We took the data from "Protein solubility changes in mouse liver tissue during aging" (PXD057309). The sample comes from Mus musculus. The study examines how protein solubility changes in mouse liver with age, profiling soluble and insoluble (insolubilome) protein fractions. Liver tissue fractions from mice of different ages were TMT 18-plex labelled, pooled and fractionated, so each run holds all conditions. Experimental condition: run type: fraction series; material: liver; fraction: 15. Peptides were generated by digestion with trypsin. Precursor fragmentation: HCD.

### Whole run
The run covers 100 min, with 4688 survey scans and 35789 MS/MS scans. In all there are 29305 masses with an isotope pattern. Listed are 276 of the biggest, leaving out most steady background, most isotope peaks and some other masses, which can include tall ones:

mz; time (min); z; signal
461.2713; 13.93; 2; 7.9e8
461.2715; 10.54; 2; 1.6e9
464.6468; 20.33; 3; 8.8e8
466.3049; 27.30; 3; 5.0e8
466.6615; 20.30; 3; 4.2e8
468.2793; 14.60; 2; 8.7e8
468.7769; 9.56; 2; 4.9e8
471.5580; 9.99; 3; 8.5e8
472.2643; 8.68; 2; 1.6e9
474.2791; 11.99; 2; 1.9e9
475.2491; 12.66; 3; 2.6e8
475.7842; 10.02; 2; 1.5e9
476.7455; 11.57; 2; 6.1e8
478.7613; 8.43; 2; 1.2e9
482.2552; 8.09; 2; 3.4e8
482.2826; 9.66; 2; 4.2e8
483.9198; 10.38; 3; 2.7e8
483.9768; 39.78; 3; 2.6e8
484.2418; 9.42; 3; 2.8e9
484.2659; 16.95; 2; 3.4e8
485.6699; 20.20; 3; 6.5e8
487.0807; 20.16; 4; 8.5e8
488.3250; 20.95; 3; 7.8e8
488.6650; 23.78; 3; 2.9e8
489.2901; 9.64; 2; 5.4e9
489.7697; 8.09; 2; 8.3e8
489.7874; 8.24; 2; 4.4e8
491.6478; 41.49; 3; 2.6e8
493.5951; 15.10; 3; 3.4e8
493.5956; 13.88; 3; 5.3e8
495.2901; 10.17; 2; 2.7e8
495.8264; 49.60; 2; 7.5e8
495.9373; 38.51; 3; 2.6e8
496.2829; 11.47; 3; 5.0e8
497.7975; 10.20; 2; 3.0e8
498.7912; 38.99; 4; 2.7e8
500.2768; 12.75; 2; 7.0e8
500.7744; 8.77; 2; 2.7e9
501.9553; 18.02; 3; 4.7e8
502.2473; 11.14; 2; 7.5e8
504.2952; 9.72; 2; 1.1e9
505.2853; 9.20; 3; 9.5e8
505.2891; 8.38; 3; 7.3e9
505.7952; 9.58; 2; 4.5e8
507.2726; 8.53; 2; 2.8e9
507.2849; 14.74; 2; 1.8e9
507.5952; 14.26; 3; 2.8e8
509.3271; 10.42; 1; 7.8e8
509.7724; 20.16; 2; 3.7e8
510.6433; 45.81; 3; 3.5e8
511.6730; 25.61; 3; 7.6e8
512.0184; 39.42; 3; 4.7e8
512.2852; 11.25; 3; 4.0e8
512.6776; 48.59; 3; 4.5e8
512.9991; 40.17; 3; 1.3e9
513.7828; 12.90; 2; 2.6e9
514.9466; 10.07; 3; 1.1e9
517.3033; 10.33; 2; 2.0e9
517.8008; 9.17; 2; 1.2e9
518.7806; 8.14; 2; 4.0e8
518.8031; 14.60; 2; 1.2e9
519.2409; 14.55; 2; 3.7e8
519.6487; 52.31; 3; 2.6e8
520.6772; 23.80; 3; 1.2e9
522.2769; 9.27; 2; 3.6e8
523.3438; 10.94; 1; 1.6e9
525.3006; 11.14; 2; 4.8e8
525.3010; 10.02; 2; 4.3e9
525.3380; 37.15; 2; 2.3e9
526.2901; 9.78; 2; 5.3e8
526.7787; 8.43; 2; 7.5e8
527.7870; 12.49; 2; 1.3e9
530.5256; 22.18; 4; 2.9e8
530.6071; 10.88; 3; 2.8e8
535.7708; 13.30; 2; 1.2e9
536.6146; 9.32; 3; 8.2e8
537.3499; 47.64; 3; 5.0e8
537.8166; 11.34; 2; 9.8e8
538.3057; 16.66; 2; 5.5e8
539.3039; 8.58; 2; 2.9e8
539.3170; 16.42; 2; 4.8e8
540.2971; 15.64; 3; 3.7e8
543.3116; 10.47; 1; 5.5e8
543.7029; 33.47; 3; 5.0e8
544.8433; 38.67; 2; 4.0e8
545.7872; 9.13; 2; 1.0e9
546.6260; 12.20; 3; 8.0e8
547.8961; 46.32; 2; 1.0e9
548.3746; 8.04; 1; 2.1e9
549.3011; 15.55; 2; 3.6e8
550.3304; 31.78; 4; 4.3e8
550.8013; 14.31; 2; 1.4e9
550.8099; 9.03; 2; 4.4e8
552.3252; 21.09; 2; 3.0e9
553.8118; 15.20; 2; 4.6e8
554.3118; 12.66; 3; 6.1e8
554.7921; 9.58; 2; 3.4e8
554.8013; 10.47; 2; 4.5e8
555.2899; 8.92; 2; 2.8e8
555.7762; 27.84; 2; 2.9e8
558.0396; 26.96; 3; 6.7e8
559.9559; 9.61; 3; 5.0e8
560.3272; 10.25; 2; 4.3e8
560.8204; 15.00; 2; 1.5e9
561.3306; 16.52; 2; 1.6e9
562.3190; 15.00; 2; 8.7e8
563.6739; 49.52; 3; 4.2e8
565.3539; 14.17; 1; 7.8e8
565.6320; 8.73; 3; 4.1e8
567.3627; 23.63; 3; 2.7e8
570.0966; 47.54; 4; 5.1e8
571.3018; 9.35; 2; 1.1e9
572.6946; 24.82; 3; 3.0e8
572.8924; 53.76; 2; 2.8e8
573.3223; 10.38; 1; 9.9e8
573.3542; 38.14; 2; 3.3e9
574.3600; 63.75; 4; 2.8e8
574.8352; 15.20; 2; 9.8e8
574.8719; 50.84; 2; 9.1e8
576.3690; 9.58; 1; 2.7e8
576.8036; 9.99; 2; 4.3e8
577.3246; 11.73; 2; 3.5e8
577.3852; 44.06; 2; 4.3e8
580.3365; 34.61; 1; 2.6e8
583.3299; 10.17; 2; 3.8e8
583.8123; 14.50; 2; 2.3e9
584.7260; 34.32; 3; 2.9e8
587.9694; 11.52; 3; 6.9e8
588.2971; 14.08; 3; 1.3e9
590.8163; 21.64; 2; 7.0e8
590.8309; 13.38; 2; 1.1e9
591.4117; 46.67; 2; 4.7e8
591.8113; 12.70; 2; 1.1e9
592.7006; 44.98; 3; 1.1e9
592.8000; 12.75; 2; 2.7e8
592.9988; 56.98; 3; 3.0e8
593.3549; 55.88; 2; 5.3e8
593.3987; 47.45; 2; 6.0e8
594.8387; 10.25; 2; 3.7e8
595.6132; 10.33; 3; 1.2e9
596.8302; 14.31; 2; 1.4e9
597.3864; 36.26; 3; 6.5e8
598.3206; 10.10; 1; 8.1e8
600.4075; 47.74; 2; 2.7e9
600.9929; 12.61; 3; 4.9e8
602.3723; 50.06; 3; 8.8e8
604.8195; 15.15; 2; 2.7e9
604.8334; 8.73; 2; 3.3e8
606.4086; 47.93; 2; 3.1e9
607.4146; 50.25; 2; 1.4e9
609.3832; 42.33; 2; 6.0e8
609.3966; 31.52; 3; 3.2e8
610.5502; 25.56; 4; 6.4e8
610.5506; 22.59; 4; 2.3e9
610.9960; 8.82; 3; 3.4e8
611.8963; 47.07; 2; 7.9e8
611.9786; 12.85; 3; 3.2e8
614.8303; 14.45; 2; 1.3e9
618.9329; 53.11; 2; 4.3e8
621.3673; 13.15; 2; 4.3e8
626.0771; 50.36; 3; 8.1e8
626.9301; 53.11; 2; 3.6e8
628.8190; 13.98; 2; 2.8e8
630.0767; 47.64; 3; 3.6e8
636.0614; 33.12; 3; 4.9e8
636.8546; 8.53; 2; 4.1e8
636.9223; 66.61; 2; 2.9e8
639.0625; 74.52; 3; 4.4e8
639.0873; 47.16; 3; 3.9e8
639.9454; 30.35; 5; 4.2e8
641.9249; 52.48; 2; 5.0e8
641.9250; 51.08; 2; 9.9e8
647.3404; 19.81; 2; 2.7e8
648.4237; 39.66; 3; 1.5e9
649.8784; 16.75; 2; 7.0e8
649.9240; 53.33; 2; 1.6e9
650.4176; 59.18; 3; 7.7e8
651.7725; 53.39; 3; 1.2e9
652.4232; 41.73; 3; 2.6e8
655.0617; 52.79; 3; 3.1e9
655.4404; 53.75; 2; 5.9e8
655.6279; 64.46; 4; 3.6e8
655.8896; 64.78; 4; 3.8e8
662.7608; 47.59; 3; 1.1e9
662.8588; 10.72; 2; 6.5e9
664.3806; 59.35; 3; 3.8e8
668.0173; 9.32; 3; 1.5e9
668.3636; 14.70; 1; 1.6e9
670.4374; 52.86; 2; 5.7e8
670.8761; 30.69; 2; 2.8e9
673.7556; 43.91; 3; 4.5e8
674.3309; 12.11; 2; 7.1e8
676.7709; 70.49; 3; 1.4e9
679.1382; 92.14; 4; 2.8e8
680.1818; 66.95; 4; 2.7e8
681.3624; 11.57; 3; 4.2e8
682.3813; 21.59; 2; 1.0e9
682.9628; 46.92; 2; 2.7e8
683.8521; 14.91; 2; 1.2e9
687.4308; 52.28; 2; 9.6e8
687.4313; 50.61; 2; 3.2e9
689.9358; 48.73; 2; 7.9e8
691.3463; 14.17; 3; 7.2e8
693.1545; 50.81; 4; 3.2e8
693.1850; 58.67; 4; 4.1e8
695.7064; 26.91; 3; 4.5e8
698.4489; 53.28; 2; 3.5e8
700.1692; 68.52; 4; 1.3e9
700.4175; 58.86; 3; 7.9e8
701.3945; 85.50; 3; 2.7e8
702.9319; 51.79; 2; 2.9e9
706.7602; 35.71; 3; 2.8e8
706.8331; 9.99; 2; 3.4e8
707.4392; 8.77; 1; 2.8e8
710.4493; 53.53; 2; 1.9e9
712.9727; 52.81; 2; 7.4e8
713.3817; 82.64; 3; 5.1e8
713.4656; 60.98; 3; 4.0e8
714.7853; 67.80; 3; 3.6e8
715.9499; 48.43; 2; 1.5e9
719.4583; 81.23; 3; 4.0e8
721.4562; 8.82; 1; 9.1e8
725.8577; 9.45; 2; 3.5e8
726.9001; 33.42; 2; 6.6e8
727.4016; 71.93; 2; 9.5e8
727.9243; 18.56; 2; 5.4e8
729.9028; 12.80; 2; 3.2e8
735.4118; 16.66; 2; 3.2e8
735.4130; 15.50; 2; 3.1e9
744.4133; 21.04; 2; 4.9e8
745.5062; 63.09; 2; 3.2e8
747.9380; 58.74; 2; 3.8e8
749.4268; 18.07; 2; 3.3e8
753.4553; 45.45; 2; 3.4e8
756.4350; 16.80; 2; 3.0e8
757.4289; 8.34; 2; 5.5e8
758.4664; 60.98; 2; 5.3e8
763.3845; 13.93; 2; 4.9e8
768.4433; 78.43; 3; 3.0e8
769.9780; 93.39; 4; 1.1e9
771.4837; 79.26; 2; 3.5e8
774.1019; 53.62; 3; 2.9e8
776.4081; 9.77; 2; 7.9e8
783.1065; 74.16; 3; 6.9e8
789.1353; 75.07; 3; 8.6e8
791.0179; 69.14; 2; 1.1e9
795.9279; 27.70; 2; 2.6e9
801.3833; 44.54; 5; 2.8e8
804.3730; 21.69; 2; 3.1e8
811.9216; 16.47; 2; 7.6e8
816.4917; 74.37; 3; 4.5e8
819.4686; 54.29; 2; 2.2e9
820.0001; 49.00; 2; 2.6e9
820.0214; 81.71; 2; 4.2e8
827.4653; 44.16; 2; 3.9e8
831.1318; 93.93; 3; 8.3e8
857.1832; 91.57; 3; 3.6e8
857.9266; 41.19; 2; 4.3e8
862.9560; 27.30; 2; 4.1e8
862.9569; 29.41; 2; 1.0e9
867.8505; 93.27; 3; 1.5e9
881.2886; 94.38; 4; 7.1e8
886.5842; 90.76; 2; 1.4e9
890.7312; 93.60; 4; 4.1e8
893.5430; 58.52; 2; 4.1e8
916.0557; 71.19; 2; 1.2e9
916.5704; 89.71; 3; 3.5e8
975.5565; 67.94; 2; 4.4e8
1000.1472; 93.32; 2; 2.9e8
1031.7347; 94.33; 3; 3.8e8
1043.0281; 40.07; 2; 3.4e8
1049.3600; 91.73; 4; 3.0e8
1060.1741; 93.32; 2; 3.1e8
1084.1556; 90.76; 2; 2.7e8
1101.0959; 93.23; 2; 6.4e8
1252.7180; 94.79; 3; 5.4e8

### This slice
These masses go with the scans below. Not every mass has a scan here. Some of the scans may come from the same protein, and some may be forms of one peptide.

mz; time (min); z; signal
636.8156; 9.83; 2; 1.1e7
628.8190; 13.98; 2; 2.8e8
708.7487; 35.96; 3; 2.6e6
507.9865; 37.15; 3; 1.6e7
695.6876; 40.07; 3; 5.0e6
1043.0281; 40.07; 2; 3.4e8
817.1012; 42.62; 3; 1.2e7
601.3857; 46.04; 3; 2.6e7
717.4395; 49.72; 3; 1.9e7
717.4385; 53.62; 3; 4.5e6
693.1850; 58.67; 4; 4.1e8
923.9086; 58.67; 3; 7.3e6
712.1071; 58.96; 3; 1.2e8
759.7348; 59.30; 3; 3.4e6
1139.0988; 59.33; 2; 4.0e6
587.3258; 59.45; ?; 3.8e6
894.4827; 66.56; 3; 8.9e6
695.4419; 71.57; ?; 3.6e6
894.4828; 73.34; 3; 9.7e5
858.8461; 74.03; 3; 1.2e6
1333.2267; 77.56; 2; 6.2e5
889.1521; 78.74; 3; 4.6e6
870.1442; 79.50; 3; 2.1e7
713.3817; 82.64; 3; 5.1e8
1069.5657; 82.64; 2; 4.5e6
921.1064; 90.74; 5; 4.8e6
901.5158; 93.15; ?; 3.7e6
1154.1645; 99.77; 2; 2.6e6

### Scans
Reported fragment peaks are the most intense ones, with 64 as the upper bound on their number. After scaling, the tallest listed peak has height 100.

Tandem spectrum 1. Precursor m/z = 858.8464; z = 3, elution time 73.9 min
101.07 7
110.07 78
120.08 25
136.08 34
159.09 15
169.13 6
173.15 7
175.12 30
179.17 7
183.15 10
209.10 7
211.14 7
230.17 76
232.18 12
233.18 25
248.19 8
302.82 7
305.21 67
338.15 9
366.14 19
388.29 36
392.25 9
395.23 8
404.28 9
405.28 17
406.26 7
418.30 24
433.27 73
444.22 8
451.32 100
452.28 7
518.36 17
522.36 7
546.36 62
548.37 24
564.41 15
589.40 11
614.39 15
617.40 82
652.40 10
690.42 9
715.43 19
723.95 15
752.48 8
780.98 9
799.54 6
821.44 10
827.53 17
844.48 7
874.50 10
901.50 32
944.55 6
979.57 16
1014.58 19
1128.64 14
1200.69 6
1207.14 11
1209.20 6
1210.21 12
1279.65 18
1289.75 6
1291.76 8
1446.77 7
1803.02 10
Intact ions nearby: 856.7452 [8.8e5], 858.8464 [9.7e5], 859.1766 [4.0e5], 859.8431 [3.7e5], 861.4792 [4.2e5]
Putative peptide: (tmtpro)-QLAPIWDK(tmtpro)LGETYK(tmtpro)
Conf.: almost certain
From: Protein disulfide-isomerase (P4hb, P09103)
Fragment annotation:
101.07 → imm Q
136.08 → imm Y
159.09 → imm W
183.15 → int PI-CO
211.14 → int PI
305.21 → cleaved tag
405.28 → a1
433.27 → b1
451.32 → y1
518.36 → a2
546.36 → b2
589.40 → a3
614.39 → y2
617.40 → b3
715.43 → y3
723.95 → y7 2+
780.98 → b8 2+
799.54 → a5
827.53 → b5
844.48 → y4
874.50 → y9 2+
901.50 → y5
944.55 → int PIWDK(tmtpro)
979.57 → y11 2+
1014.58 → y6
1128.64 → b7

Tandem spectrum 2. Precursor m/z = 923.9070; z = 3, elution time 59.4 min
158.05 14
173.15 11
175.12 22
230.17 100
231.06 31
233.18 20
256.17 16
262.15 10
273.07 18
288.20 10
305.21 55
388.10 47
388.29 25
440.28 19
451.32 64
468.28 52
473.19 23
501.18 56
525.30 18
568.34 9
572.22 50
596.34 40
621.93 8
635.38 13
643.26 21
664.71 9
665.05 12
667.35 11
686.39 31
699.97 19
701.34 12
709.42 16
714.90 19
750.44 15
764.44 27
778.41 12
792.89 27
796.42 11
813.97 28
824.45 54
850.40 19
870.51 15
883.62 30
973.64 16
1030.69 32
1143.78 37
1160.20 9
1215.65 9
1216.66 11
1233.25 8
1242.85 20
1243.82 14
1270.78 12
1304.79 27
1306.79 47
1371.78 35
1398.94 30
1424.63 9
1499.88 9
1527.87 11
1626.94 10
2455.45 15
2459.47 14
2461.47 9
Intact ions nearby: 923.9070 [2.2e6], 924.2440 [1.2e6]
Putative peptide: (tmtpro)-YQLDK(tmtpro)DGVVLFK(tmtpro)K(tmtpro)
Conf.: almost certain
From: Protein disulfide-isomerase (P4hb, P09103)
Fragment annotation:
256.17 → int GVV
305.21 → cleaved tag
440.28 → a1
451.32 → y1
468.28 → b1
568.34 → a2
596.34 → b2
621.93 → y5 2+
686.39 → b6 2+
699.97 → y7 2+
709.42 → b3
714.90 → b7 2+
764.44 → b8 2+
813.97 → b9 2+
824.45 → b4
870.51 → b10 2+
883.62 → y2
973.64 → y9 2+
1030.69 → y3
1143.78 → y4
1160.20 → b12 2+
1242.85 → y5
1371.78 → b6
1398.94 → y7
1499.88 → a8
1527.87 → b8
1626.94 → b9

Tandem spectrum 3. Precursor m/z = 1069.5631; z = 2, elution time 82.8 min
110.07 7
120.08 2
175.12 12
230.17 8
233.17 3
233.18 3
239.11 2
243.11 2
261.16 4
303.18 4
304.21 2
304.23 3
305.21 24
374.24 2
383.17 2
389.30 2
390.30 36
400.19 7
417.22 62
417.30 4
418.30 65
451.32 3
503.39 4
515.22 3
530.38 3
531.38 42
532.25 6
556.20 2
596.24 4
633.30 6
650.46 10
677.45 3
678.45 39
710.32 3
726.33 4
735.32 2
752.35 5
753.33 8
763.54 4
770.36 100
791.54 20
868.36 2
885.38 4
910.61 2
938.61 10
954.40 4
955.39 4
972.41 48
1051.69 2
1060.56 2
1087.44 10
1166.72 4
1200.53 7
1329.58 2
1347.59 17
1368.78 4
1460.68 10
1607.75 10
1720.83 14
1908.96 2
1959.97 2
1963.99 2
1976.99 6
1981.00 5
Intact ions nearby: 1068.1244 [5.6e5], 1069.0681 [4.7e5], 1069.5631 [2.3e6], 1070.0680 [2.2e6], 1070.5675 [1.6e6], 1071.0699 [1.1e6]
Putative peptide: (tmtpro)-ILFIFIDSDHTDNQR
Conf.: almost certain
From: Protein disulfide-isomerase (P4hb, P09103)
Fragment annotation:
110.07 → imm H
120.08 → imm F
175.12 → y1
233.17 → int LF-CO
239.11 → int HT
243.11 → int NQ
261.16 → int LF
303.18 → y2
305.21 → cleaved tag
374.24 → int LFI
390.30 → a1
400.19 → y3-NH3
417.22 → y3
418.30 → b1
503.39 → a2
515.22 → y4-NH3
531.38 → b2
532.25 → y4
633.30 → y5
650.46 → a3
678.45 → b3
752.35 → y6-H2O
753.33 → y6-NH3
763.54 → a4
770.36 → y6
791.54 → b4
868.36 → y7-NH3
885.38 → y7
910.61 → a5
938.61 → b5
954.40 → y8-H2O
955.39 → y8-NH3
972.41 → y8
1051.69 → b6
1060.56 → parent-H2O 2+
1087.44 → y9
1166.72 → b7
1200.53 → y10
1329.58 → y11-H2O
1347.59 → y11
1368.78 → b9
1460.68 → y12
1607.75 → y13
1720.83 → y14

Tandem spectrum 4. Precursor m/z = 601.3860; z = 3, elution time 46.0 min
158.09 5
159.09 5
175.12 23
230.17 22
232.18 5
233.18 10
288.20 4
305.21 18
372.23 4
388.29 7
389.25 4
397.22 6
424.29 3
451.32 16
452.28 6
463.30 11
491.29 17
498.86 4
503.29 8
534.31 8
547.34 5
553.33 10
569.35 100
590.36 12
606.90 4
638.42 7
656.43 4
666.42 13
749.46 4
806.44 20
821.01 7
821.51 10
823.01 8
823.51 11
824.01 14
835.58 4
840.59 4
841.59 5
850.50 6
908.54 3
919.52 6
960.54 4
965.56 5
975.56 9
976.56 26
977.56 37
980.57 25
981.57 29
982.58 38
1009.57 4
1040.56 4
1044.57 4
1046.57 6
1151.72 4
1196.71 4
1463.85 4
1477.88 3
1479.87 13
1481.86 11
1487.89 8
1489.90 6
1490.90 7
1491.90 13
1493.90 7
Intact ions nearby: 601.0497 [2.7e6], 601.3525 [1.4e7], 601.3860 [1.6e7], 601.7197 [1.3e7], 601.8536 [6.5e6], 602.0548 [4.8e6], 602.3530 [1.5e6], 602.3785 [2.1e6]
Putative peptide: (tmtpro)-WVTDLK(tmtpro)K(tmtpro)
Conf.: highly likely
From: Iodotyrosine deiodinase 1 (Iyd, Q9DCX8)
Fragment annotation:
159.09 → imm W
305.21 → cleaved tag
451.32 → y1
463.30 → a1
491.29 → b1
498.86 → y3 2+
590.36 → b2
606.90 → y5 2+
656.43 → y6 2+
806.44 → b4
919.52 → b5

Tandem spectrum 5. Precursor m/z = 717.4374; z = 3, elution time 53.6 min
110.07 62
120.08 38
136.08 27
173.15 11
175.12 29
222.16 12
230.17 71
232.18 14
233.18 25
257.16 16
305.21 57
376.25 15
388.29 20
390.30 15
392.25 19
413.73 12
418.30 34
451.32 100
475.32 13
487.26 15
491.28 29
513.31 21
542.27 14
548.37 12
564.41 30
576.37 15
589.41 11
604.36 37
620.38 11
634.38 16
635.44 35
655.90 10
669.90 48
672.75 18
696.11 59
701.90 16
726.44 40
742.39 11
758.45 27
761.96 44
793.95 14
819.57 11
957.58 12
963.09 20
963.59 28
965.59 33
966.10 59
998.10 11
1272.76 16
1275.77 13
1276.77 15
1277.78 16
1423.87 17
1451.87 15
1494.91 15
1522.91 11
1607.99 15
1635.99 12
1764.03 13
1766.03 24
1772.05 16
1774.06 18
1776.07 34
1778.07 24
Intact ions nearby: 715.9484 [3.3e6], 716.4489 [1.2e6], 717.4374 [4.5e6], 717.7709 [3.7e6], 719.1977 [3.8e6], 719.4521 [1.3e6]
Putative peptide: (tmtpro)-SINRPM(ox)LQAAIALK(tmtpro)
Conf.: highly likely
From: Bifunctional epoxide hydrolase 2 (Ephx2, P34914)
Fragment annotation:
305.21 → cleaved tag
392.25 → b1
451.32 → y1
564.41 → y2
635.44 → y3
696.11 → parent-CH4SO 3+
701.90 → b10 2+
793.95 → b12 2+
819.57 → y5
1451.87 → b11-CH4SO
1522.91 → b12-CH4SO
1635.99 → b13-CH4SO

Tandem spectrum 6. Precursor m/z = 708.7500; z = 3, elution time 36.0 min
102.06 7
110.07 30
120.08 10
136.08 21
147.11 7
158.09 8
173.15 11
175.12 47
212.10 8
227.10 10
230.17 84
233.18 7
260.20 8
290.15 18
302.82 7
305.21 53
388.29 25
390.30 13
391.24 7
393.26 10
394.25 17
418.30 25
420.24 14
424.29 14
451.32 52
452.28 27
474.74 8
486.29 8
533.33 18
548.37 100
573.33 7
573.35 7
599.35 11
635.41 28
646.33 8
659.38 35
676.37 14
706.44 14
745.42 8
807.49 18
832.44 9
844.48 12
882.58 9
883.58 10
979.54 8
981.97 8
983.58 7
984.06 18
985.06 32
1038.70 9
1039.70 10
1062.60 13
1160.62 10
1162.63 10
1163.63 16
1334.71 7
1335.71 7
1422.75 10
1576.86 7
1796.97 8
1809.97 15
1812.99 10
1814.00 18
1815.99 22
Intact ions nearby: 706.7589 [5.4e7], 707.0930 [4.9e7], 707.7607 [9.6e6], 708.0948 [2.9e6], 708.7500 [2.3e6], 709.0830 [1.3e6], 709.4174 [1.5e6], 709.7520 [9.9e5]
Putative peptide: (tmtpro)-FFK(tmtpro)NGDTASPK(tmtpro)
Conf.: almost certain
From: Protein disulfide-isomerase (P4hb, P09103)
Fragment annotation:
120.08 → imm F
305.21 → cleaved tag
424.29 → a1
451.32 → y1
452.28 → b1
548.37 → y2
573.35 → b4 2+
599.35 → b2
635.41 → y3
659.38 → b6 2+
706.44 → y4
745.42 → b8 2+
807.49 → y5
979.54 → y7
1576.86 → b9

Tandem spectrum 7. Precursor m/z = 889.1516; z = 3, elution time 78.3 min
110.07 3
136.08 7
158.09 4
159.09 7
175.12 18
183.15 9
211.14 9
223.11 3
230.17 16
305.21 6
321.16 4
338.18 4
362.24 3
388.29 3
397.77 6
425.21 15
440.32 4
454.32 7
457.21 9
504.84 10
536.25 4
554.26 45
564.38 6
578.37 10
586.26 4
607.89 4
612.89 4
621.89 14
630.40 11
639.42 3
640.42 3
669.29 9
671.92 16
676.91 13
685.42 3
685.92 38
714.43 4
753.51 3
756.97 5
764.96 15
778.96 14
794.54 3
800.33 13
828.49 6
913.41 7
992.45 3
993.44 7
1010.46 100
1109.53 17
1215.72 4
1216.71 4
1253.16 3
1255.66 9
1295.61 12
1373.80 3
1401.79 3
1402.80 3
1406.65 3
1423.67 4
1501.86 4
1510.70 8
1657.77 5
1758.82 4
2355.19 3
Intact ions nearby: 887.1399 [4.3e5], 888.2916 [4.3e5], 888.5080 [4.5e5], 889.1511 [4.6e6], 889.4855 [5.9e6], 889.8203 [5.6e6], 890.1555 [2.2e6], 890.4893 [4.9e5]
Putative peptide: (tmtpro)-GK(tmtpro)ITFSQWVPLMDESYR
Conf.: almost certain
From: Bifunctional epoxide hydrolase 2 (Ephx2, P34914)
Fragment annotation:
136.08 → imm Y
158.09 → y1-NH3
159.09 → imm W
175.12 → y1
183.15 → int PL-CO
211.14 → int PL
305.21 → cleaved tag
321.16 → y2-NH3
338.18 → y2
362.24 → b1
397.77 → b2 2+
425.21 → y3
454.32 → b3 2+
457.21 → y7 2+
504.84 → b4 2+
536.25 → y4-H2O
554.26 → y4
578.37 → b5 2+
586.26 → int PLMDE
612.89 → b6-H2O 2+
621.89 → b6 2+
669.29 → y5
676.91 → b7-H2O 2+
685.92 → b7 2+
778.96 → b8 2+
794.54 → b2
800.33 → y6
828.49 → b9 2+
913.41 → y7
992.45 → y8-H2O
993.44 → y8-NH3
1010.46 → y8
1109.53 → y9
1295.61 → y10
1406.65 → y11-NH3
1423.67 → y11
1510.70 → y12
1657.77 → y13
1758.82 → y14

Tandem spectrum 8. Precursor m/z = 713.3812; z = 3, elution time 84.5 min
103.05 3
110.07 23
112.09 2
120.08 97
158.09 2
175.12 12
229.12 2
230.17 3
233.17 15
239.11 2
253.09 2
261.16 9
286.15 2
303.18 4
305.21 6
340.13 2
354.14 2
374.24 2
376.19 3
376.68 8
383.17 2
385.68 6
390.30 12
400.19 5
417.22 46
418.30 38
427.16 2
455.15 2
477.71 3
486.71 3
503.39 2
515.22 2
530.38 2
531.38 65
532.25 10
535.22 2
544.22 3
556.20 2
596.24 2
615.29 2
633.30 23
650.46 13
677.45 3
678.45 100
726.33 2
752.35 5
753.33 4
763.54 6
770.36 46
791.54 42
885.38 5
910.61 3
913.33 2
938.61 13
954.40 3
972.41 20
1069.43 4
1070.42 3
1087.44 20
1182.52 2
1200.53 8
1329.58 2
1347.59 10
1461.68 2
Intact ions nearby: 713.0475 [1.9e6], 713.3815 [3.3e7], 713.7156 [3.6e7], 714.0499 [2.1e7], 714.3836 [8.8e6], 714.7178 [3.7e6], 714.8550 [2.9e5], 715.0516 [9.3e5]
The same neutral mass as scan 3, in a different charge state, but 2 min later. Shared peaks include that scan's y4, y5, y6, y7, y8, y9, y10 and y11.
Putative peptide: (tmtpro)-ILFIFIDSDHTDNQR
Conf.: almost certain
From: Protein disulfide-isomerase (P4hb, P09103)
Fragment annotation:
110.07 → imm H
112.09 → imm R-NH3
120.08 → imm F
158.09 → y1-NH3
175.12 → y1
229.12 → int ID
233.17 → int LF-CO
239.11 → int HT
253.09 → int DH
261.16 → int LF
286.15 → y2-NH3
303.18 → y2
305.21 → cleaved tag
340.13 → int SDH
354.14 → int DHT
374.24 → int LFI
376.19 → int FID
376.68 → y6-H2O 2+
385.68 → y6 2+
390.30 → a1
400.19 → y3-NH3
417.22 → y3
418.30 → b1
455.15 → int DSDH
477.71 → y8-H2O 2+
486.71 → y8 2+
503.39 → a2
515.22 → y4-NH3
531.38 → b2
532.25 → y4
535.22 → y9-H2O 2+
544.22 → y9 2+
615.29 → y5-H2O
633.30 → y5
650.46 → a3
678.45 → b3
752.35 → y6-H2O
753.33 → y6-NH3
763.54 → a4
770.36 → y6
791.54 → b4
885.38 → y7
910.61 → a5
938.61 → b5
954.40 → y8-H2O
972.41 → y8
1069.43 → y9-H2O
1070.42 → y9-NH3
1087.44 → y9
1182.52 → y10-H2O
1200.53 → y10
1329.58 → y11-H2O
1347.59 → y11

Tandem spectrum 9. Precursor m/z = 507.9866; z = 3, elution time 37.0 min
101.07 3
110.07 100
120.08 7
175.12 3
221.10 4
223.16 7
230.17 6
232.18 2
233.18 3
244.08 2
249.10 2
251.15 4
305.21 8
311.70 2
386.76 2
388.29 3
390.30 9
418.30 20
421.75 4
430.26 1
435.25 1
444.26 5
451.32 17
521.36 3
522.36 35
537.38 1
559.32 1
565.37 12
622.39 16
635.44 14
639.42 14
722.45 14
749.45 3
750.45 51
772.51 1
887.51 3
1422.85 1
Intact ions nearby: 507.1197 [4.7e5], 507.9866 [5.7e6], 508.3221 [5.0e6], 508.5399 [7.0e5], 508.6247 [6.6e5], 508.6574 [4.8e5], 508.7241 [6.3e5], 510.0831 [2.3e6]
Putative peptide: (tmtpro)-LFGQHLAK(tmtpro)
Conf.: almost certain
From: Torsin-1A (Tor1a, Q9ER39)
Fragment annotation:
101.07 → imm Q
110.07 → imm H
120.08 → imm F
223.16 → int HL-CO
251.15 → int HL
305.21 → cleaved tag
386.76 → y4 2+
390.30 → a1
418.30 → b1
435.25 → b5-H2O 2+
444.26 → b5 2+
451.32 → y1
522.36 → y2
537.38 → a2
565.37 → b2
622.39 → b3
635.44 → y3
722.45 → a4
750.45 → b4
772.51 → y4
887.51 → b5

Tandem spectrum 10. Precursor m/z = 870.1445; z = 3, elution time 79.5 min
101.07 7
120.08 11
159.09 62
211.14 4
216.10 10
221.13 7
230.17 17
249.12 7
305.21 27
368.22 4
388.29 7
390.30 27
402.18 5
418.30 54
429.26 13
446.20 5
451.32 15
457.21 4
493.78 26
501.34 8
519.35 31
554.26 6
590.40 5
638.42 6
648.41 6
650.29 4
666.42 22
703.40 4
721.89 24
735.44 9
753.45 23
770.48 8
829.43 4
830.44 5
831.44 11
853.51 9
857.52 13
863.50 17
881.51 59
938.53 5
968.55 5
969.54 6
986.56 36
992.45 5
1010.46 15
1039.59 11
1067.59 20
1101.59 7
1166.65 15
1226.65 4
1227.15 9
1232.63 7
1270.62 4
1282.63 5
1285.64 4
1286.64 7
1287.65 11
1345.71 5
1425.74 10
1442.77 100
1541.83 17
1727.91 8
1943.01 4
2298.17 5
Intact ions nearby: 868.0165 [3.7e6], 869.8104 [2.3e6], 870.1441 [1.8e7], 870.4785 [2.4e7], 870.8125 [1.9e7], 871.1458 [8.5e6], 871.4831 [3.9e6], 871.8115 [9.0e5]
Putative peptide: (tmtpro)-ITFSQWVPLMDESYRK(tmtpro)
Conf.: almost certain
From: Bifunctional epoxide hydrolase 2 (Ephx2, P34914)
Fragment annotation:
101.07 → imm Q
120.08 → imm F
159.09 → imm W
211.14 → int PL
216.10 → int SQ
221.13 → int TF-CO
249.12 → int TF
305.21 → cleaved tag
390.30 → a1
402.18 → int SQW
418.30 → b1
429.26 → y4 2+
451.32 → y1
457.21 → int PLMD
493.78 → y5 2+
501.34 → b2-H2O
519.35 → b2
590.40 → y2-NH3
638.42 → a3
648.41 → b3-H2O
666.42 → b3
721.89 → y9 2+
735.44 → b4-H2O
753.45 → b4
853.51 → a5
857.52 → y4
863.50 → b5-H2O
881.51 → b5
968.55 → y5-H2O
969.54 → y5-NH3
986.56 → y5
1039.59 → a6
1067.59 → b6
1101.59 → y6
1166.65 → b7
1232.63 → y7
1345.71 → y8
1425.74 → y9-NH3
1442.77 → y9
1541.83 → y10
1727.91 → y11
1943.01 → y13

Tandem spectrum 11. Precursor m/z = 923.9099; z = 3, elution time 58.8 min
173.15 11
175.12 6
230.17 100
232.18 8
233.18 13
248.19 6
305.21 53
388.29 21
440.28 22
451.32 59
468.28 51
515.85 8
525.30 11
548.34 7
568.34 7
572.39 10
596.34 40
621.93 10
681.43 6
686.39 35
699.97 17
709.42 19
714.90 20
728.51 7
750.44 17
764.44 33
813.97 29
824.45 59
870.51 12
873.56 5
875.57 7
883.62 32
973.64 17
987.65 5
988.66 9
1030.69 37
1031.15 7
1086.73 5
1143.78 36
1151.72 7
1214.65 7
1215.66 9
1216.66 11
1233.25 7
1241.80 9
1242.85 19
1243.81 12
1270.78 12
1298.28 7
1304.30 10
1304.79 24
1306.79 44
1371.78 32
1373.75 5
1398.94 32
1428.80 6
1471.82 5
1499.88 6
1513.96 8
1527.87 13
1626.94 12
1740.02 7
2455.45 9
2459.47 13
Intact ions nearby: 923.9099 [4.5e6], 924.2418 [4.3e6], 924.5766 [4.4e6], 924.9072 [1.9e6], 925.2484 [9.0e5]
Same precursor as scan 2. Shared peaks include that scan's y2, y3, y4, y5, y5 2+, y7, y7 2+ and y9 2+.
Putative peptide: (tmtpro)-YQLDK(tmtpro)DGVVLFK(tmtpro)K(tmtpro)
Conf.: almost certain
From: Protein disulfide-isomerase (P4hb, P09103)
Fragment annotation:
305.21 → cleaved tag
440.28 → a1
451.32 → y1
468.28 → b1
515.85 → y3 2+
548.34 → int DK(tmtpro)
568.34 → a2
572.39 → y4 2+
596.34 → b2
621.93 → y5 2+
681.43 → a3
686.39 → b6 2+
699.97 → y7 2+
709.42 → b3
714.90 → b7 2+
764.44 → b8 2+
813.97 → b9 2+
824.45 → b4
870.51 → b10 2+
883.62 → y2
973.64 → y9 2+
1030.69 → y3
1031.15 → y10 2+
1143.78 → y4
1151.72 → y12 2+
1242.85 → y5
1371.78 → b6
1398.94 → y7
1428.80 → b7
1499.88 → a8
1513.96 → y8
1527.87 → b8
1626.94 → b9
1740.02 → b10

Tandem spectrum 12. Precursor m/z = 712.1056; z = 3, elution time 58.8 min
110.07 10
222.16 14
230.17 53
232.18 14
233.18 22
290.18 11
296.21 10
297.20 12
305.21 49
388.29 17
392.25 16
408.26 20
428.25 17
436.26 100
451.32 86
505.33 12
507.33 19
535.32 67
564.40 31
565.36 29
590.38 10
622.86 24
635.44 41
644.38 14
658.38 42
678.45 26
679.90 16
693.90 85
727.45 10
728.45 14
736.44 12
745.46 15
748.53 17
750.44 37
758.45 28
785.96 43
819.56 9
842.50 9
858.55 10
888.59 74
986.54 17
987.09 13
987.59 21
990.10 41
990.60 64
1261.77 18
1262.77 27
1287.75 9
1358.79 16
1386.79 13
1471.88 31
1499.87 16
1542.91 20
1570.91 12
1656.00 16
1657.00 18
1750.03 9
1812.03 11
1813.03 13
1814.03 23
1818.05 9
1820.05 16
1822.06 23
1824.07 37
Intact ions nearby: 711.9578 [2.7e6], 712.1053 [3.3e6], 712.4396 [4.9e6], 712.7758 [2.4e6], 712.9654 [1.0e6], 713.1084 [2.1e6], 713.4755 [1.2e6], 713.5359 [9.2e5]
Against scan 5, the neutral mass is about 16.00 Da lighter. Recurring here: scan 5's b1, y1, y2, y3 and y5. Moved by the same mass, divided by the ion's charge: that scan's b10 2+ to 693.90, b12 2+ to 785.96.
Putative peptide: (tmtpro)-SINRPMLQAAIALK(tmtpro)
Conf.: almost certain
From: Bifunctional epoxide hydrolase 2 (Ephx2, P34914)
Fragment annotation:
305.21 → cleaved tag
392.25 → b1
428.25 → b5-NH3 2+
451.32 → y1
505.33 → b2
564.40 → y2
622.86 → b8 2+
635.44 → y3
658.38 → b9 2+
693.90 → b10 2+
748.53 → y4
750.44 → b11 2+
758.45 → b4-NH3
785.96 → b12 2+
819.56 → y5
842.50 → b13 2+
986.54 → b6-NH3
1358.79 → a10
1386.79 → b10
1471.88 → a11
1499.87 → b11
1542.91 → a12
1570.91 → b12

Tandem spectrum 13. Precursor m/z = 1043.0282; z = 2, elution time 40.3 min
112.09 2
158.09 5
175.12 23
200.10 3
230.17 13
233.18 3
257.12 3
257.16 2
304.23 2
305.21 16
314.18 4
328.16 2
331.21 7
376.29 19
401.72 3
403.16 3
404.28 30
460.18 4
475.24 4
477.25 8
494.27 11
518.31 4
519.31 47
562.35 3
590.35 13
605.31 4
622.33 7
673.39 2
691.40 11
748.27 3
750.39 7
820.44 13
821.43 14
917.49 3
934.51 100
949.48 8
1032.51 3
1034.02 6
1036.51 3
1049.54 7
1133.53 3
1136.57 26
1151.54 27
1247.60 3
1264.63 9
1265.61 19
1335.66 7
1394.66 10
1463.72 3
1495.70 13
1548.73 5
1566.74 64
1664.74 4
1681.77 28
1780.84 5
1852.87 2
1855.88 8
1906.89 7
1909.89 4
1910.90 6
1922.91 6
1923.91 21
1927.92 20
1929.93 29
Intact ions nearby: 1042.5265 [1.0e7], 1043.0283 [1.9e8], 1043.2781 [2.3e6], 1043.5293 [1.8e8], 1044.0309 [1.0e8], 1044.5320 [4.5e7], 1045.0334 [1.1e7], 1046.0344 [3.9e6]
Putative peptide: (tmtpro)-VDATEESDLAQQYGVR
Conf.: almost certain
From: Protein disulfide-isomerase (P4hb, P09103)
Fragment annotation:
112.09 → imm R-NH3
158.09 → y1-NH3
175.12 → y1
200.10 → int AQ
257.12 → int QQ
257.16 → y2-NH3
305.21 → cleaved tag
314.18 → y3-NH3
328.16 → int AQQ
331.21 → y3
376.29 → a1
404.28 → b1
477.25 → y4-NH3
494.27 → y4
519.31 → b2
562.35 → a3
590.35 → b3
605.31 → y5-NH3
622.33 → y5
673.39 → b4-H2O
691.40 → b4
750.39 → y6
820.44 → b5
821.43 → y7
917.49 → y8-NH3
934.51 → y8
949.48 → b6
1032.51 → y9-NH3
1034.02 → parent-H2O 2+
1036.51 → b7
1049.54 → y9
1133.53 → b8-H2O
1136.57 → y10
1151.54 → b8
1247.60 → y11-H2O
1264.63 → b9
1265.61 → y11
1335.66 → b10
1394.66 → y12
1463.72 → b11
1495.70 → y13
1548.73 → y14-H2O
1566.74 → y14
1664.74 → y15-NH3
1681.77 → y15

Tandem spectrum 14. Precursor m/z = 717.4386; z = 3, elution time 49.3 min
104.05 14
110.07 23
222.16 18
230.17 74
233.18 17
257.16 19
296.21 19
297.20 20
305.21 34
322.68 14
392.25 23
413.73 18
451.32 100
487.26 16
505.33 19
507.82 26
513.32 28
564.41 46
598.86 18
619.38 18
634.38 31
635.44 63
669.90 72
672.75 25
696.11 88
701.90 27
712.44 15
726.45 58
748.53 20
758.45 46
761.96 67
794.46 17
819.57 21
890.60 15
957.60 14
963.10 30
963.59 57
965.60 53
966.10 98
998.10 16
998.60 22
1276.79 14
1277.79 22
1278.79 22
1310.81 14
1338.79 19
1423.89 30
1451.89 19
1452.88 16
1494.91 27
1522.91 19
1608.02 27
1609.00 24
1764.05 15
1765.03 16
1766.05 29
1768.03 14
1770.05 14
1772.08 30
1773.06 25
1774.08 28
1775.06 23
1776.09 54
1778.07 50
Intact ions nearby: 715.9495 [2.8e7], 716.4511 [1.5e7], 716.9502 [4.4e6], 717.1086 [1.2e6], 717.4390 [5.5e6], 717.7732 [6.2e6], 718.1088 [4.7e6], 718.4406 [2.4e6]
Same precursor as scan 5, but 4 min earlier. Shared peaks include that scan's b1, b10 2+, y1, y2, y3 and y5.
Putative peptide: (tmtpro)-SINRPM(ox)LQAAIALK(tmtpro)
Conf.: almost certain
From: Bifunctional epoxide hydrolase 2 (Ephx2, P34914)
Fragment annotation:
104.05 → imm M
305.21 → cleaved tag
392.25 → b1
451.32 → y1
505.33 → b2
564.41 → y2
619.38 → b3
635.44 → y3
696.11 → parent-CH4SO 3+
701.90 → b10 2+
748.53 → y4
819.57 → y5
890.60 → y6
1338.79 → b10-CH4SO
1522.91 → b12-CH4SO

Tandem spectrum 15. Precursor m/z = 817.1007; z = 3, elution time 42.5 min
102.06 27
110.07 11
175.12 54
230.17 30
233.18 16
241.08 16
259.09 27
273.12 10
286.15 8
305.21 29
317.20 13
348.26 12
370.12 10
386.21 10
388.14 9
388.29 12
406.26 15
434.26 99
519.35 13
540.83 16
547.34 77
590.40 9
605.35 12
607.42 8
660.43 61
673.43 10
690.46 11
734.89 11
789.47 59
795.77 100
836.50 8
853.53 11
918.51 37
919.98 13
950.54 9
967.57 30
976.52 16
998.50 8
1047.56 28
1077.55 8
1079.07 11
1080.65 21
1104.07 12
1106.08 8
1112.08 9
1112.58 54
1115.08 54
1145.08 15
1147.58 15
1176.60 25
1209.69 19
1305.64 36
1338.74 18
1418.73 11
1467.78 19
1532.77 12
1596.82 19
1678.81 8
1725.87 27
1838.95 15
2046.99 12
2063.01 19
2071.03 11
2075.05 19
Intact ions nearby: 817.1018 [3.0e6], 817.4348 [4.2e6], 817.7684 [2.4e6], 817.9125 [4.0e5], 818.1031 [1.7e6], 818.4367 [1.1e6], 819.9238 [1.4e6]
Putative peptide: (tmtpro)-EIIEEEEEINYM(ox)K(tmtpro)R
Conf.: almost certain
From: Iodotyrosine deiodinase 1 (Iyd, Q9DCX8)
Fragment annotation:
102.06 → imm E
175.12 → y1
305.21 → cleaved tag
370.12 → int EEE-H2O
388.14 → int EEE
406.26 → a1
434.26 → b1
519.35 → a2
547.34 → b2
590.40 → y2-NH3
607.42 → y2
660.43 → b3
690.46 → y3-CH4SO
789.47 → b4
795.77 → parent-CH4SO 3+
853.53 → y4-CH4SO
918.51 → b5
967.57 → y5-CH4SO
1047.56 → b6
1080.65 → y6-CH4SO
1176.60 → b7
1209.69 → y7-CH4SO
1305.64 → b8
1338.74 → y8-CH4SO
1418.73 → b9
1467.78 → y9-CH4SO
1532.77 → b10
1596.82 → y10-CH4SO
1678.81 → b11-NH3
1725.87 → y11-CH4SO
1838.95 → y12-CH4SO

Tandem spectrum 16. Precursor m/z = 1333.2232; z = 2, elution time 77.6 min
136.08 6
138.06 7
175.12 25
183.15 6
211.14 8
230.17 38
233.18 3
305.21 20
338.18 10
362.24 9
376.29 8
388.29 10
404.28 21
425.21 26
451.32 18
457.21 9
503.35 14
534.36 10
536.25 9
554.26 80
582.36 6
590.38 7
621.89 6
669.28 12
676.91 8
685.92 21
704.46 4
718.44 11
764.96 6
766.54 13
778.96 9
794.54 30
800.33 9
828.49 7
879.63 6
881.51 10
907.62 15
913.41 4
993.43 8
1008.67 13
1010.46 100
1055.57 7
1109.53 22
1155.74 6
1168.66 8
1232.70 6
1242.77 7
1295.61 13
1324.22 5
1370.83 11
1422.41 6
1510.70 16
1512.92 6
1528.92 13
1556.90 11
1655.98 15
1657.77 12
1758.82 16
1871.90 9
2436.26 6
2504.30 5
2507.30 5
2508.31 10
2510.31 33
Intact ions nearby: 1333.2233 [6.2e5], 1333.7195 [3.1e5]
Same neutral mass as scan 7, in a different charge state. Shared peaks include that scan's y6, y7, y8, y9, y10, y12, y13 and y14.
Putative peptide: (tmtpro)-GK(tmtpro)ITFSQWVPLMDESYR
Conf.: almost certain
From: Bifunctional epoxide hydrolase 2 (Ephx2, P34914)
Fragment annotation:
136.08 → imm Y
175.12 → y1
183.15 → int PL-CO
211.14 → int PL
305.21 → cleaved tag
338.18 → y2
362.24 → b1
425.21 → y3
457.21 → int PLMD
536.25 → y4-H2O
554.26 → y4
669.28 → y5
766.54 → a2
778.96 → b8 2+
794.54 → b2
800.33 → y6
828.49 → b9 2+
879.63 → a3
907.62 → b3
913.41 → y7
993.43 → y8-NH3
1008.67 → b4
1010.46 → y8
1109.53 → y9
1155.74 → b5
1242.77 → b6
1295.61 → y10
1324.22 → parent-H2O 2+
1370.83 → b7
1510.70 → y12
1528.92 → a8
1556.90 → b8
1655.98 → b9
1657.77 → y13
1758.82 → y14
1871.90 → y15

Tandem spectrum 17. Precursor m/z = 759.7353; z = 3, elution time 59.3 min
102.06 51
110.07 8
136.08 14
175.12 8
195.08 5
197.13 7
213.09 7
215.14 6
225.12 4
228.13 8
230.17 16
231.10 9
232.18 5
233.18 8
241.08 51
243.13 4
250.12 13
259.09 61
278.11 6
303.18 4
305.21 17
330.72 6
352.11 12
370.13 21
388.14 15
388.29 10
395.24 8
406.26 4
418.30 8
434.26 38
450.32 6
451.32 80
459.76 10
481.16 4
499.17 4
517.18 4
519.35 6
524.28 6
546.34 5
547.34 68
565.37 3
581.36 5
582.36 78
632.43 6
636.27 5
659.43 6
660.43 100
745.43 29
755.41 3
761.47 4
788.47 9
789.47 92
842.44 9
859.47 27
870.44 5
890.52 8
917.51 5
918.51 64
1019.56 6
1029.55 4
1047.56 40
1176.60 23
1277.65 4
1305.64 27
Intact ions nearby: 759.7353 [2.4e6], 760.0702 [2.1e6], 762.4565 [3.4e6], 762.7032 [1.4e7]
Relative to scan 15, this peptide measures about 172.10 Da lighter. The peaks in common include scan 15's b1, b2, b3, b4, b5, b6, b7 and b8.
Putative peptide: (tmtpro)-EIIEEEEEINYMK(tmtpro)
Conf.: almost certain
From: Iodotyrosine deiodinase 1 (Iyd, Q9DCX8)
Fragment annotation:
102.06 → imm E
136.08 → imm Y
215.14 → int IE-CO
225.12 → int IE-H2O
228.13 → int IN
231.10 → int EE-CO
241.08 → int EE-H2O
243.13 → int IE
250.12 → int NY-CO
259.09 → int EE
278.11 → int NY
305.21 → cleaved tag
370.13 → int EEE-H2O
388.14 → int EEE
406.26 → a1
434.26 → b1
451.32 → y1
517.18 → int EEEE
519.35 → a2
547.34 → b2
582.36 → y2
632.43 → a3
660.43 → b3
745.43 → y3
761.47 → a4
789.47 → b4
842.44 → y4-NH3
859.47 → y4
890.52 → a5
918.51 → b5
1019.56 → a6
1029.55 → b6-H2O
1047.56 → b6
1176.60 → b7
1277.65 → a8
1305.64 → b8

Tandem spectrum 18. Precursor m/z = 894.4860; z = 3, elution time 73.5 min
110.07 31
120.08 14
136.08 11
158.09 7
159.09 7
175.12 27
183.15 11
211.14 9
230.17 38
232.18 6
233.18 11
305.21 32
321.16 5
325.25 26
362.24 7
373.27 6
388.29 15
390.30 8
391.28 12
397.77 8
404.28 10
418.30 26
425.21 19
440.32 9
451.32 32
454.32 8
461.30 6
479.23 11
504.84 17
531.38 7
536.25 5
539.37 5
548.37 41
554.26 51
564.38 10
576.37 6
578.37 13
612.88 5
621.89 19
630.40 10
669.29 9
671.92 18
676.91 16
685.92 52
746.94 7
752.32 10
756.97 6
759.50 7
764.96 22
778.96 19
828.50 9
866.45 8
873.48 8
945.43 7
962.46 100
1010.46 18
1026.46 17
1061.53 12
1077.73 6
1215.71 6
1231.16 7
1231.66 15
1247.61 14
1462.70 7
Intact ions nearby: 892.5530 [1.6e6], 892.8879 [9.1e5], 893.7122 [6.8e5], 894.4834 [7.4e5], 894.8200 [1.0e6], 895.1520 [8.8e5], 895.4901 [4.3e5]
Relative to scan 7, this peptide measures about 16.00 Da heavier. Recurring here: that scan's b6 2+, b7 2+, b8 2+, b9 2+, y1, y3, y4 and y5. Shifted by that mass: scan 7's y8 to 1026.46.
Putative peptide: (tmtpro)-GK(tmtpro)ITFSQWVPLM(ox)DESYR
Conf.: almost certain
From: Bifunctional epoxide hydrolase 2 (Ephx2, P34914)
Fragment annotation:
120.08 → imm F
136.08 → imm Y
158.09 → y1-NH3
159.09 → imm W
175.12 → y1
305.21 → cleaved tag
321.16 → y2-NH3
362.24 → b1
397.77 → b2 2+
425.21 → y3
454.32 → b3 2+
504.84 → b4 2+
536.25 → y4-H2O
554.26 → y4
578.37 → b5 2+
612.88 → b6-H2O 2+
621.89 → b6 2+
669.29 → y5
676.91 → b7-H2O 2+
685.92 → b7 2+
752.32 → y6-CH4SO
778.96 → b8 2+
828.50 → b9 2+
962.46 → y8-CH4SO
1026.46 → y8
1061.53 → y9-CH4SO
1247.61 → y10-CH4SO
1462.70 → y12-CH4SO

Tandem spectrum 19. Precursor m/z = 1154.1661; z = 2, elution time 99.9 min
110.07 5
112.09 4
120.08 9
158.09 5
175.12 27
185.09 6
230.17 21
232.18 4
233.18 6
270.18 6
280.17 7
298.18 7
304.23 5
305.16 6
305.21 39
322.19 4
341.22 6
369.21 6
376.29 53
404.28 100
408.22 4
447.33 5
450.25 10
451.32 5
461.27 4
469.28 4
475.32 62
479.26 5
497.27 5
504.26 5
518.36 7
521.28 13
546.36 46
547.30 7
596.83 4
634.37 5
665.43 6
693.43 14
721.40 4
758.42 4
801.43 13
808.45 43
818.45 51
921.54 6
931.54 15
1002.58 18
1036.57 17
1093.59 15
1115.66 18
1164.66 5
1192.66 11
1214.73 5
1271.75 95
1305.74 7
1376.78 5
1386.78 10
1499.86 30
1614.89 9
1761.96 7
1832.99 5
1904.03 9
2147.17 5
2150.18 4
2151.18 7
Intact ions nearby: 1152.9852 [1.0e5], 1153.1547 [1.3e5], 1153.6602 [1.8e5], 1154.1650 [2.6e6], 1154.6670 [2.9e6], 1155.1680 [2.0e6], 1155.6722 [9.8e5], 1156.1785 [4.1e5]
Putative peptide: (tmtpro)-VAAFDLDGVLALPSIAGAFR
Conf.: highly likely
From: Bifunctional epoxide hydrolase 2 (Ephx2, P34914)
Fragment annotation:
112.09 → imm R-NH3
120.08 → imm F
158.09 → y1-NH3
175.12 → y1
185.09 → int PS
270.18 → int GVL
280.17 → int LPS-H2O
298.18 → int LPS
305.16 → y2-NH3
305.21 → cleaved tag
322.19 → y2
341.22 → int GVLA
369.21 → int ALPS
376.29 → a1
404.28 → b1
447.33 → a2
450.25 → y4
475.32 → b2
497.27 → int PSIAGA
504.26 → y5-NH3
518.36 → a3
521.28 → y5
546.36 → b3
634.37 → y6
665.43 → a4
693.43 → b4
721.40 → y7
801.43 → y8-NH3
808.45 → b5
818.45 → y8
921.54 → b6
931.54 → y9
1002.58 → y10
1036.57 → b7
1093.59 → b8
1115.66 → y11
1164.66 → a9
1192.66 → b9
1214.73 → y12
1271.75 → y13
1305.74 → b10
1376.78 → b11
1386.78 → y14
1499.86 → y15
1614.89 → y16
1761.96 → y17
1832.99 → y18
1904.03 → y19

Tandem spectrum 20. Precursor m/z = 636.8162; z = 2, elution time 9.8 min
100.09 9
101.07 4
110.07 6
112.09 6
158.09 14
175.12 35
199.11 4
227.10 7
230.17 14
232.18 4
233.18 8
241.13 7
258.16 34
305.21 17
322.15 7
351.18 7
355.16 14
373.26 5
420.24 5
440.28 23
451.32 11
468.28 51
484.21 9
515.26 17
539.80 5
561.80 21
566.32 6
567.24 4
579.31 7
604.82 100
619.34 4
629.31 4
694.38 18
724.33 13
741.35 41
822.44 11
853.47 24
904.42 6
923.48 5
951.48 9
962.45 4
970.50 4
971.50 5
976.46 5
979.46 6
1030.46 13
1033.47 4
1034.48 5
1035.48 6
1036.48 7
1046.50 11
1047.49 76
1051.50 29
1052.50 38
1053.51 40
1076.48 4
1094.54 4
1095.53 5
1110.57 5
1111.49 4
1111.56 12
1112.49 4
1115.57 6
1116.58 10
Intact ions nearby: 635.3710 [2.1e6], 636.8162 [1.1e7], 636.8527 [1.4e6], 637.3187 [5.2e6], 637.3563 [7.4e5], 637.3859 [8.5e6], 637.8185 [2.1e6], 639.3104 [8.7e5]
Putative peptide: (tmtpro)-YPEQEM(ox)R
Conf.: almost certain
From: Iodotyrosine deiodinase 1 (Iyd, Q9DCX8)
Fragment annotation:
101.07 → imm Q
112.09 → imm R-NH3
158.09 → y1-NH3
175.12 → y1
258.16 → y2-CH4SO
305.21 → cleaved tag
322.15 → y2
440.28 → a1
468.28 → b1
515.26 → y4-CH4SO
604.82 → parent-CH4SO 2+
694.38 → b3
741.35 → y6-CH4SO
822.44 → b4
923.48 → a5
951.48 → b5

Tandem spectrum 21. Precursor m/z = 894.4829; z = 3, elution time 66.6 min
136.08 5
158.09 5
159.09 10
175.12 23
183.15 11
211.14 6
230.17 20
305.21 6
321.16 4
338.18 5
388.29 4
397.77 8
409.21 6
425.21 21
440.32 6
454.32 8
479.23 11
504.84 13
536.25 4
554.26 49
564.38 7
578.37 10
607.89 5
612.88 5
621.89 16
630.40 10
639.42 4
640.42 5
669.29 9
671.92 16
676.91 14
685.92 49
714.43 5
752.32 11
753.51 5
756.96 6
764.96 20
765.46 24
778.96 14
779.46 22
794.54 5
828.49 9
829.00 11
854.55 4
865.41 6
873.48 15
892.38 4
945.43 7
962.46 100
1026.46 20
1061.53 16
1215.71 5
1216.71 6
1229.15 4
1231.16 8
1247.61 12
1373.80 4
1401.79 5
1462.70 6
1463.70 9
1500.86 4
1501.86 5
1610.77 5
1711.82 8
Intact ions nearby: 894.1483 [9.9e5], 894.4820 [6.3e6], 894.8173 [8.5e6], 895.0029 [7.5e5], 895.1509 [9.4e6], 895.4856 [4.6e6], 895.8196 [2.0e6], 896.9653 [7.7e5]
Same precursor as scan 18, but 7 min earlier. Recurring here: scan 18's b7 2+, b8 2+, b9 2+, y1, y3, y4, y5 and y8.
Putative peptide: (tmtpro)-GK(tmtpro)ITFSQWVPLM(ox)DESYR
Conf.: almost certain
From: Bifunctional epoxide hydrolase 2 (Ephx2, P34914)
Fragment annotation:
136.08 → imm Y
158.09 → y1-NH3
159.09 → imm W
175.12 → y1
183.15 → int PL-CO
211.14 → int PL
305.21 → cleaved tag
321.16 → y2-NH3
338.18 → y2
397.77 → b2 2+
425.21 → y3
454.32 → b3 2+
504.84 → b4 2+
536.25 → y4-H2O
554.26 → y4
578.37 → b5 2+
612.88 → b6-H2O 2+
621.89 → b6 2+
669.29 → y5
676.91 → b7-H2O 2+
685.92 → b7 2+
752.32 → y6-CH4SO
778.96 → b8 2+
779.46 → b8 2+ 13C
794.54 → b2
828.49 → b9 2+
829.00 → b9 2+ 13C
865.41 → y7-CH4SO
962.46 → y8-CH4SO
1026.46 → y8
1061.53 → y9-CH4SO
1247.61 → y10-CH4SO
1462.70 → y12-CH4SO
1463.70 → y12-CH4SO 13C

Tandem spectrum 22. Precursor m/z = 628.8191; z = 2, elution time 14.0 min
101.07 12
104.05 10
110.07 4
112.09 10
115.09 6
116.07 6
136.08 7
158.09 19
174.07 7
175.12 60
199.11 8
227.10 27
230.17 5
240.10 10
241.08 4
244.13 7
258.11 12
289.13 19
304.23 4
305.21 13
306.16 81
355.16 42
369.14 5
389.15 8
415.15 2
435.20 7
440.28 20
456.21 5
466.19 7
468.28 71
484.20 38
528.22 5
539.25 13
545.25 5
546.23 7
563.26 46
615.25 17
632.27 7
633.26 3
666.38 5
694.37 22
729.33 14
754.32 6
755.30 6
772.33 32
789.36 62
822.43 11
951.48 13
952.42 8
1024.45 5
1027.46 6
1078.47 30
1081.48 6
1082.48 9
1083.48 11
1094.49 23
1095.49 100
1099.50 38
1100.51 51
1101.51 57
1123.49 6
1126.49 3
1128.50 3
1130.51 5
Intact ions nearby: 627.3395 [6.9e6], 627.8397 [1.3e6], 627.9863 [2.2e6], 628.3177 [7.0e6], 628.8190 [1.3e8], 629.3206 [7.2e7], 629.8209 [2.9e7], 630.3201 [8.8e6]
Relative to scan 20, the neutral mass is about 15.99 Da lighter. Recurring here: scan 20's b1, b3, b4, b5 and y1. Shifted by that mass: that scan's y2 to 306.16.
Putative peptide: (tmtpro)-YPEQEMR
Conf.: almost certain
From: Iodotyrosine deiodinase 1 (Iyd, Q9DCX8)
Fragment annotation:
101.07 → imm Q
104.05 → imm M
112.09 → imm R-NH3
136.08 → imm Y
158.09 → y1-NH3
175.12 → y1
199.11 → int PE-CO
227.10 → int PE
240.10 → int EQ-H2O
258.11 → int EQ
289.13 → y2-NH3
305.21 → cleaved tag
306.16 → y2
355.16 → int PEQ
389.15 → int QEM
435.20 → y3
440.28 → a1
468.28 → b1
484.20 → int PEQE
545.25 → y4-H2O
546.23 → y4-NH3
563.26 → y4
615.25 → int PEQEM
666.38 → a3
694.37 → b3
772.33 → y6-NH3
789.36 → y6
822.43 → b4
951.48 → b5

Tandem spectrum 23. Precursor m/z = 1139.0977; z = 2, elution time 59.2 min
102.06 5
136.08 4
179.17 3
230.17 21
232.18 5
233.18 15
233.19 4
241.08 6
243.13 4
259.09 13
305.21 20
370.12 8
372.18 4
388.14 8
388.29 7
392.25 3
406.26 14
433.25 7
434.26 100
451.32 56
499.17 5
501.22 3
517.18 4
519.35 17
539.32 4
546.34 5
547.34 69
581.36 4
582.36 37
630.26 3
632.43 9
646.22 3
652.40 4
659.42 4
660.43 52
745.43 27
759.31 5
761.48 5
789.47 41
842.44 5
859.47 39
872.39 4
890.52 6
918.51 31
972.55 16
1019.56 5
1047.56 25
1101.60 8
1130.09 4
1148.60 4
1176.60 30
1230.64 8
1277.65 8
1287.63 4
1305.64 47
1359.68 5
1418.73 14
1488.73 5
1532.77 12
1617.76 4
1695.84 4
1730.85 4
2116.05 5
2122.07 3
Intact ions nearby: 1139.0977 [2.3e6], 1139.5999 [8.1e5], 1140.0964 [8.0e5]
Same neutral mass as scan 17, in a different charge state and at about the same time. The peaks in common include that scan's b5, b6, b7, b8, y1, y2, y3 and y4.
Putative peptide: (tmtpro)-EIIEEEEEINYMK(tmtpro)
Conf.: almost certain
From: Iodotyrosine deiodinase 1 (Iyd, Q9DCX8)
Fragment annotation:
102.06 → imm E
136.08 → imm Y
241.08 → int EE-H2O
243.13 → int IE
259.09 → int EE
305.21 → cleaved tag
370.12 → int EEE-H2O
372.18 → int IEE
388.14 → int EEE
406.26 → a1
434.26 → b1
451.32 → y1
501.22 → int IEEE
517.18 → int EEEE
519.35 → a2
547.34 → b2
582.36 → y2
632.43 → a3
660.43 → b3
745.43 → y3
761.48 → a4
789.47 → b4
842.44 → y4-NH3
859.47 → y4
890.52 → a5
918.51 → b5
972.55 → y5
1019.56 → a6
1047.56 → b6
1101.60 → y6
1130.09 → parent-H2O 2+
1148.60 → a7
1176.60 → b7
1230.64 → y7
1277.65 → a8
1287.63 → b8-H2O
1305.64 → b8
1359.68 → y8
1418.73 → b9
1488.73 → y9
1532.77 → b10
1617.76 → y10
1695.84 → b11
1730.85 → y11

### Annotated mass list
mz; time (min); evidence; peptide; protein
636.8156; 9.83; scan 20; (tmtpro)-YPEQEM(ox)R; Iyd
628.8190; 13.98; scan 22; (tmtpro)-YPEQEMR; Iyd
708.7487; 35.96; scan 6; (tmtpro)-FFK(tmtpro)NGDTASPK(tmtpro); P4hb
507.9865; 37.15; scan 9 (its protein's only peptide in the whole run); (tmtpro)-LFGQHLAK(tmtpro); Tor1a (rests on one peptide)
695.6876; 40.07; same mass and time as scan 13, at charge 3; (tmtpro)-VDATEESDLAQQYGVR; P4hb
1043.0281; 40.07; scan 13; (tmtpro)-VDATEESDLAQQYGVR; P4hb
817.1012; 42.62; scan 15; (tmtpro)-EIIEEEEEINYM(ox)K(tmtpro)R; Iyd
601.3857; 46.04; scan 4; (tmtpro)-WVTDLK(tmtpro)K(tmtpro); Iyd
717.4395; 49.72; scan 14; (tmtpro)-SINRPM(ox)LQAAIALK(tmtpro); Ephx2
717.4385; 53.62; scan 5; (tmtpro)-SINRPM(ox)LQAAIALK(tmtpro); Ephx2
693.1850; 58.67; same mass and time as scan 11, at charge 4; (tmtpro)-YQLDK(tmtpro)DGVVLFK(tmtpro)K(tmtpro); P4hb
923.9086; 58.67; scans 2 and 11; (tmtpro)-YQLDK(tmtpro)DGVVLFK(tmtpro)K(tmtpro); P4hb
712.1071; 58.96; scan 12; (tmtpro)-SINRPMLQAAIALK(tmtpro); Ephx2
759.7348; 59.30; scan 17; (tmtpro)-EIIEEEEEINYMK(tmtpro); Iyd
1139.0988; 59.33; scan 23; (tmtpro)-EIIEEEEEINYMK(tmtpro); Iyd
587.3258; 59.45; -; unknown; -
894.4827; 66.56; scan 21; (tmtpro)-GK(tmtpro)ITFSQWVPLM(ox)DESYR; Ephx2
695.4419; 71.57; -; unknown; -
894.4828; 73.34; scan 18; (tmtpro)-GK(tmtpro)ITFSQWVPLM(ox)DESYR; Ephx2
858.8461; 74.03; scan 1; (tmtpro)-QLAPIWDK(tmtpro)LGETYK(tmtpro); P4hb
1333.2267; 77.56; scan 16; (tmtpro)-GK(tmtpro)ITFSQWVPLMDESYR; Ephx2
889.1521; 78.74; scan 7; (tmtpro)-GK(tmtpro)ITFSQWVPLMDESYR; Ephx2
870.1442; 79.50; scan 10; (tmtpro)-ITFSQWVPLMDESYRK(tmtpro); Ephx2
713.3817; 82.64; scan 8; (tmtpro)-ILFIFIDSDHTDNQR; P4hb
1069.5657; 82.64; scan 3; (tmtpro)-ILFIFIDSDHTDNQR; P4hb
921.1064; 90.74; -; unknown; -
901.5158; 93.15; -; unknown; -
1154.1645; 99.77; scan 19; (tmtpro)-VAAFDLDGVLALPSIAGAFR; Ephx2

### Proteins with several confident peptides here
- Scans 1, 2, 3, 6, 8, 11 and 13: 5 peptides of Protein disulfide-isomerase (P4hb, P09103). These scans cover residues 84-99, 106-116, 198-210, 288-302 and 404-417 of its 509 residues.
- Scans 4, 15, 17, 20, 22 and 23: 4 peptides of Iodotyrosine deiodinase 1 (Iyd, Q9DCX8). These scans cover residues 77-83, 147-160 and 165-171 of its 285 residues.
- Scans 5, 7, 10, 12, 14, 16, 18, 19 and 21: 4 peptides of Bifunctional epoxide hydrolase 2 (Ephx2, P34914). These scans cover residues 5-24, 56-73 and 100-113 of its 554 residues.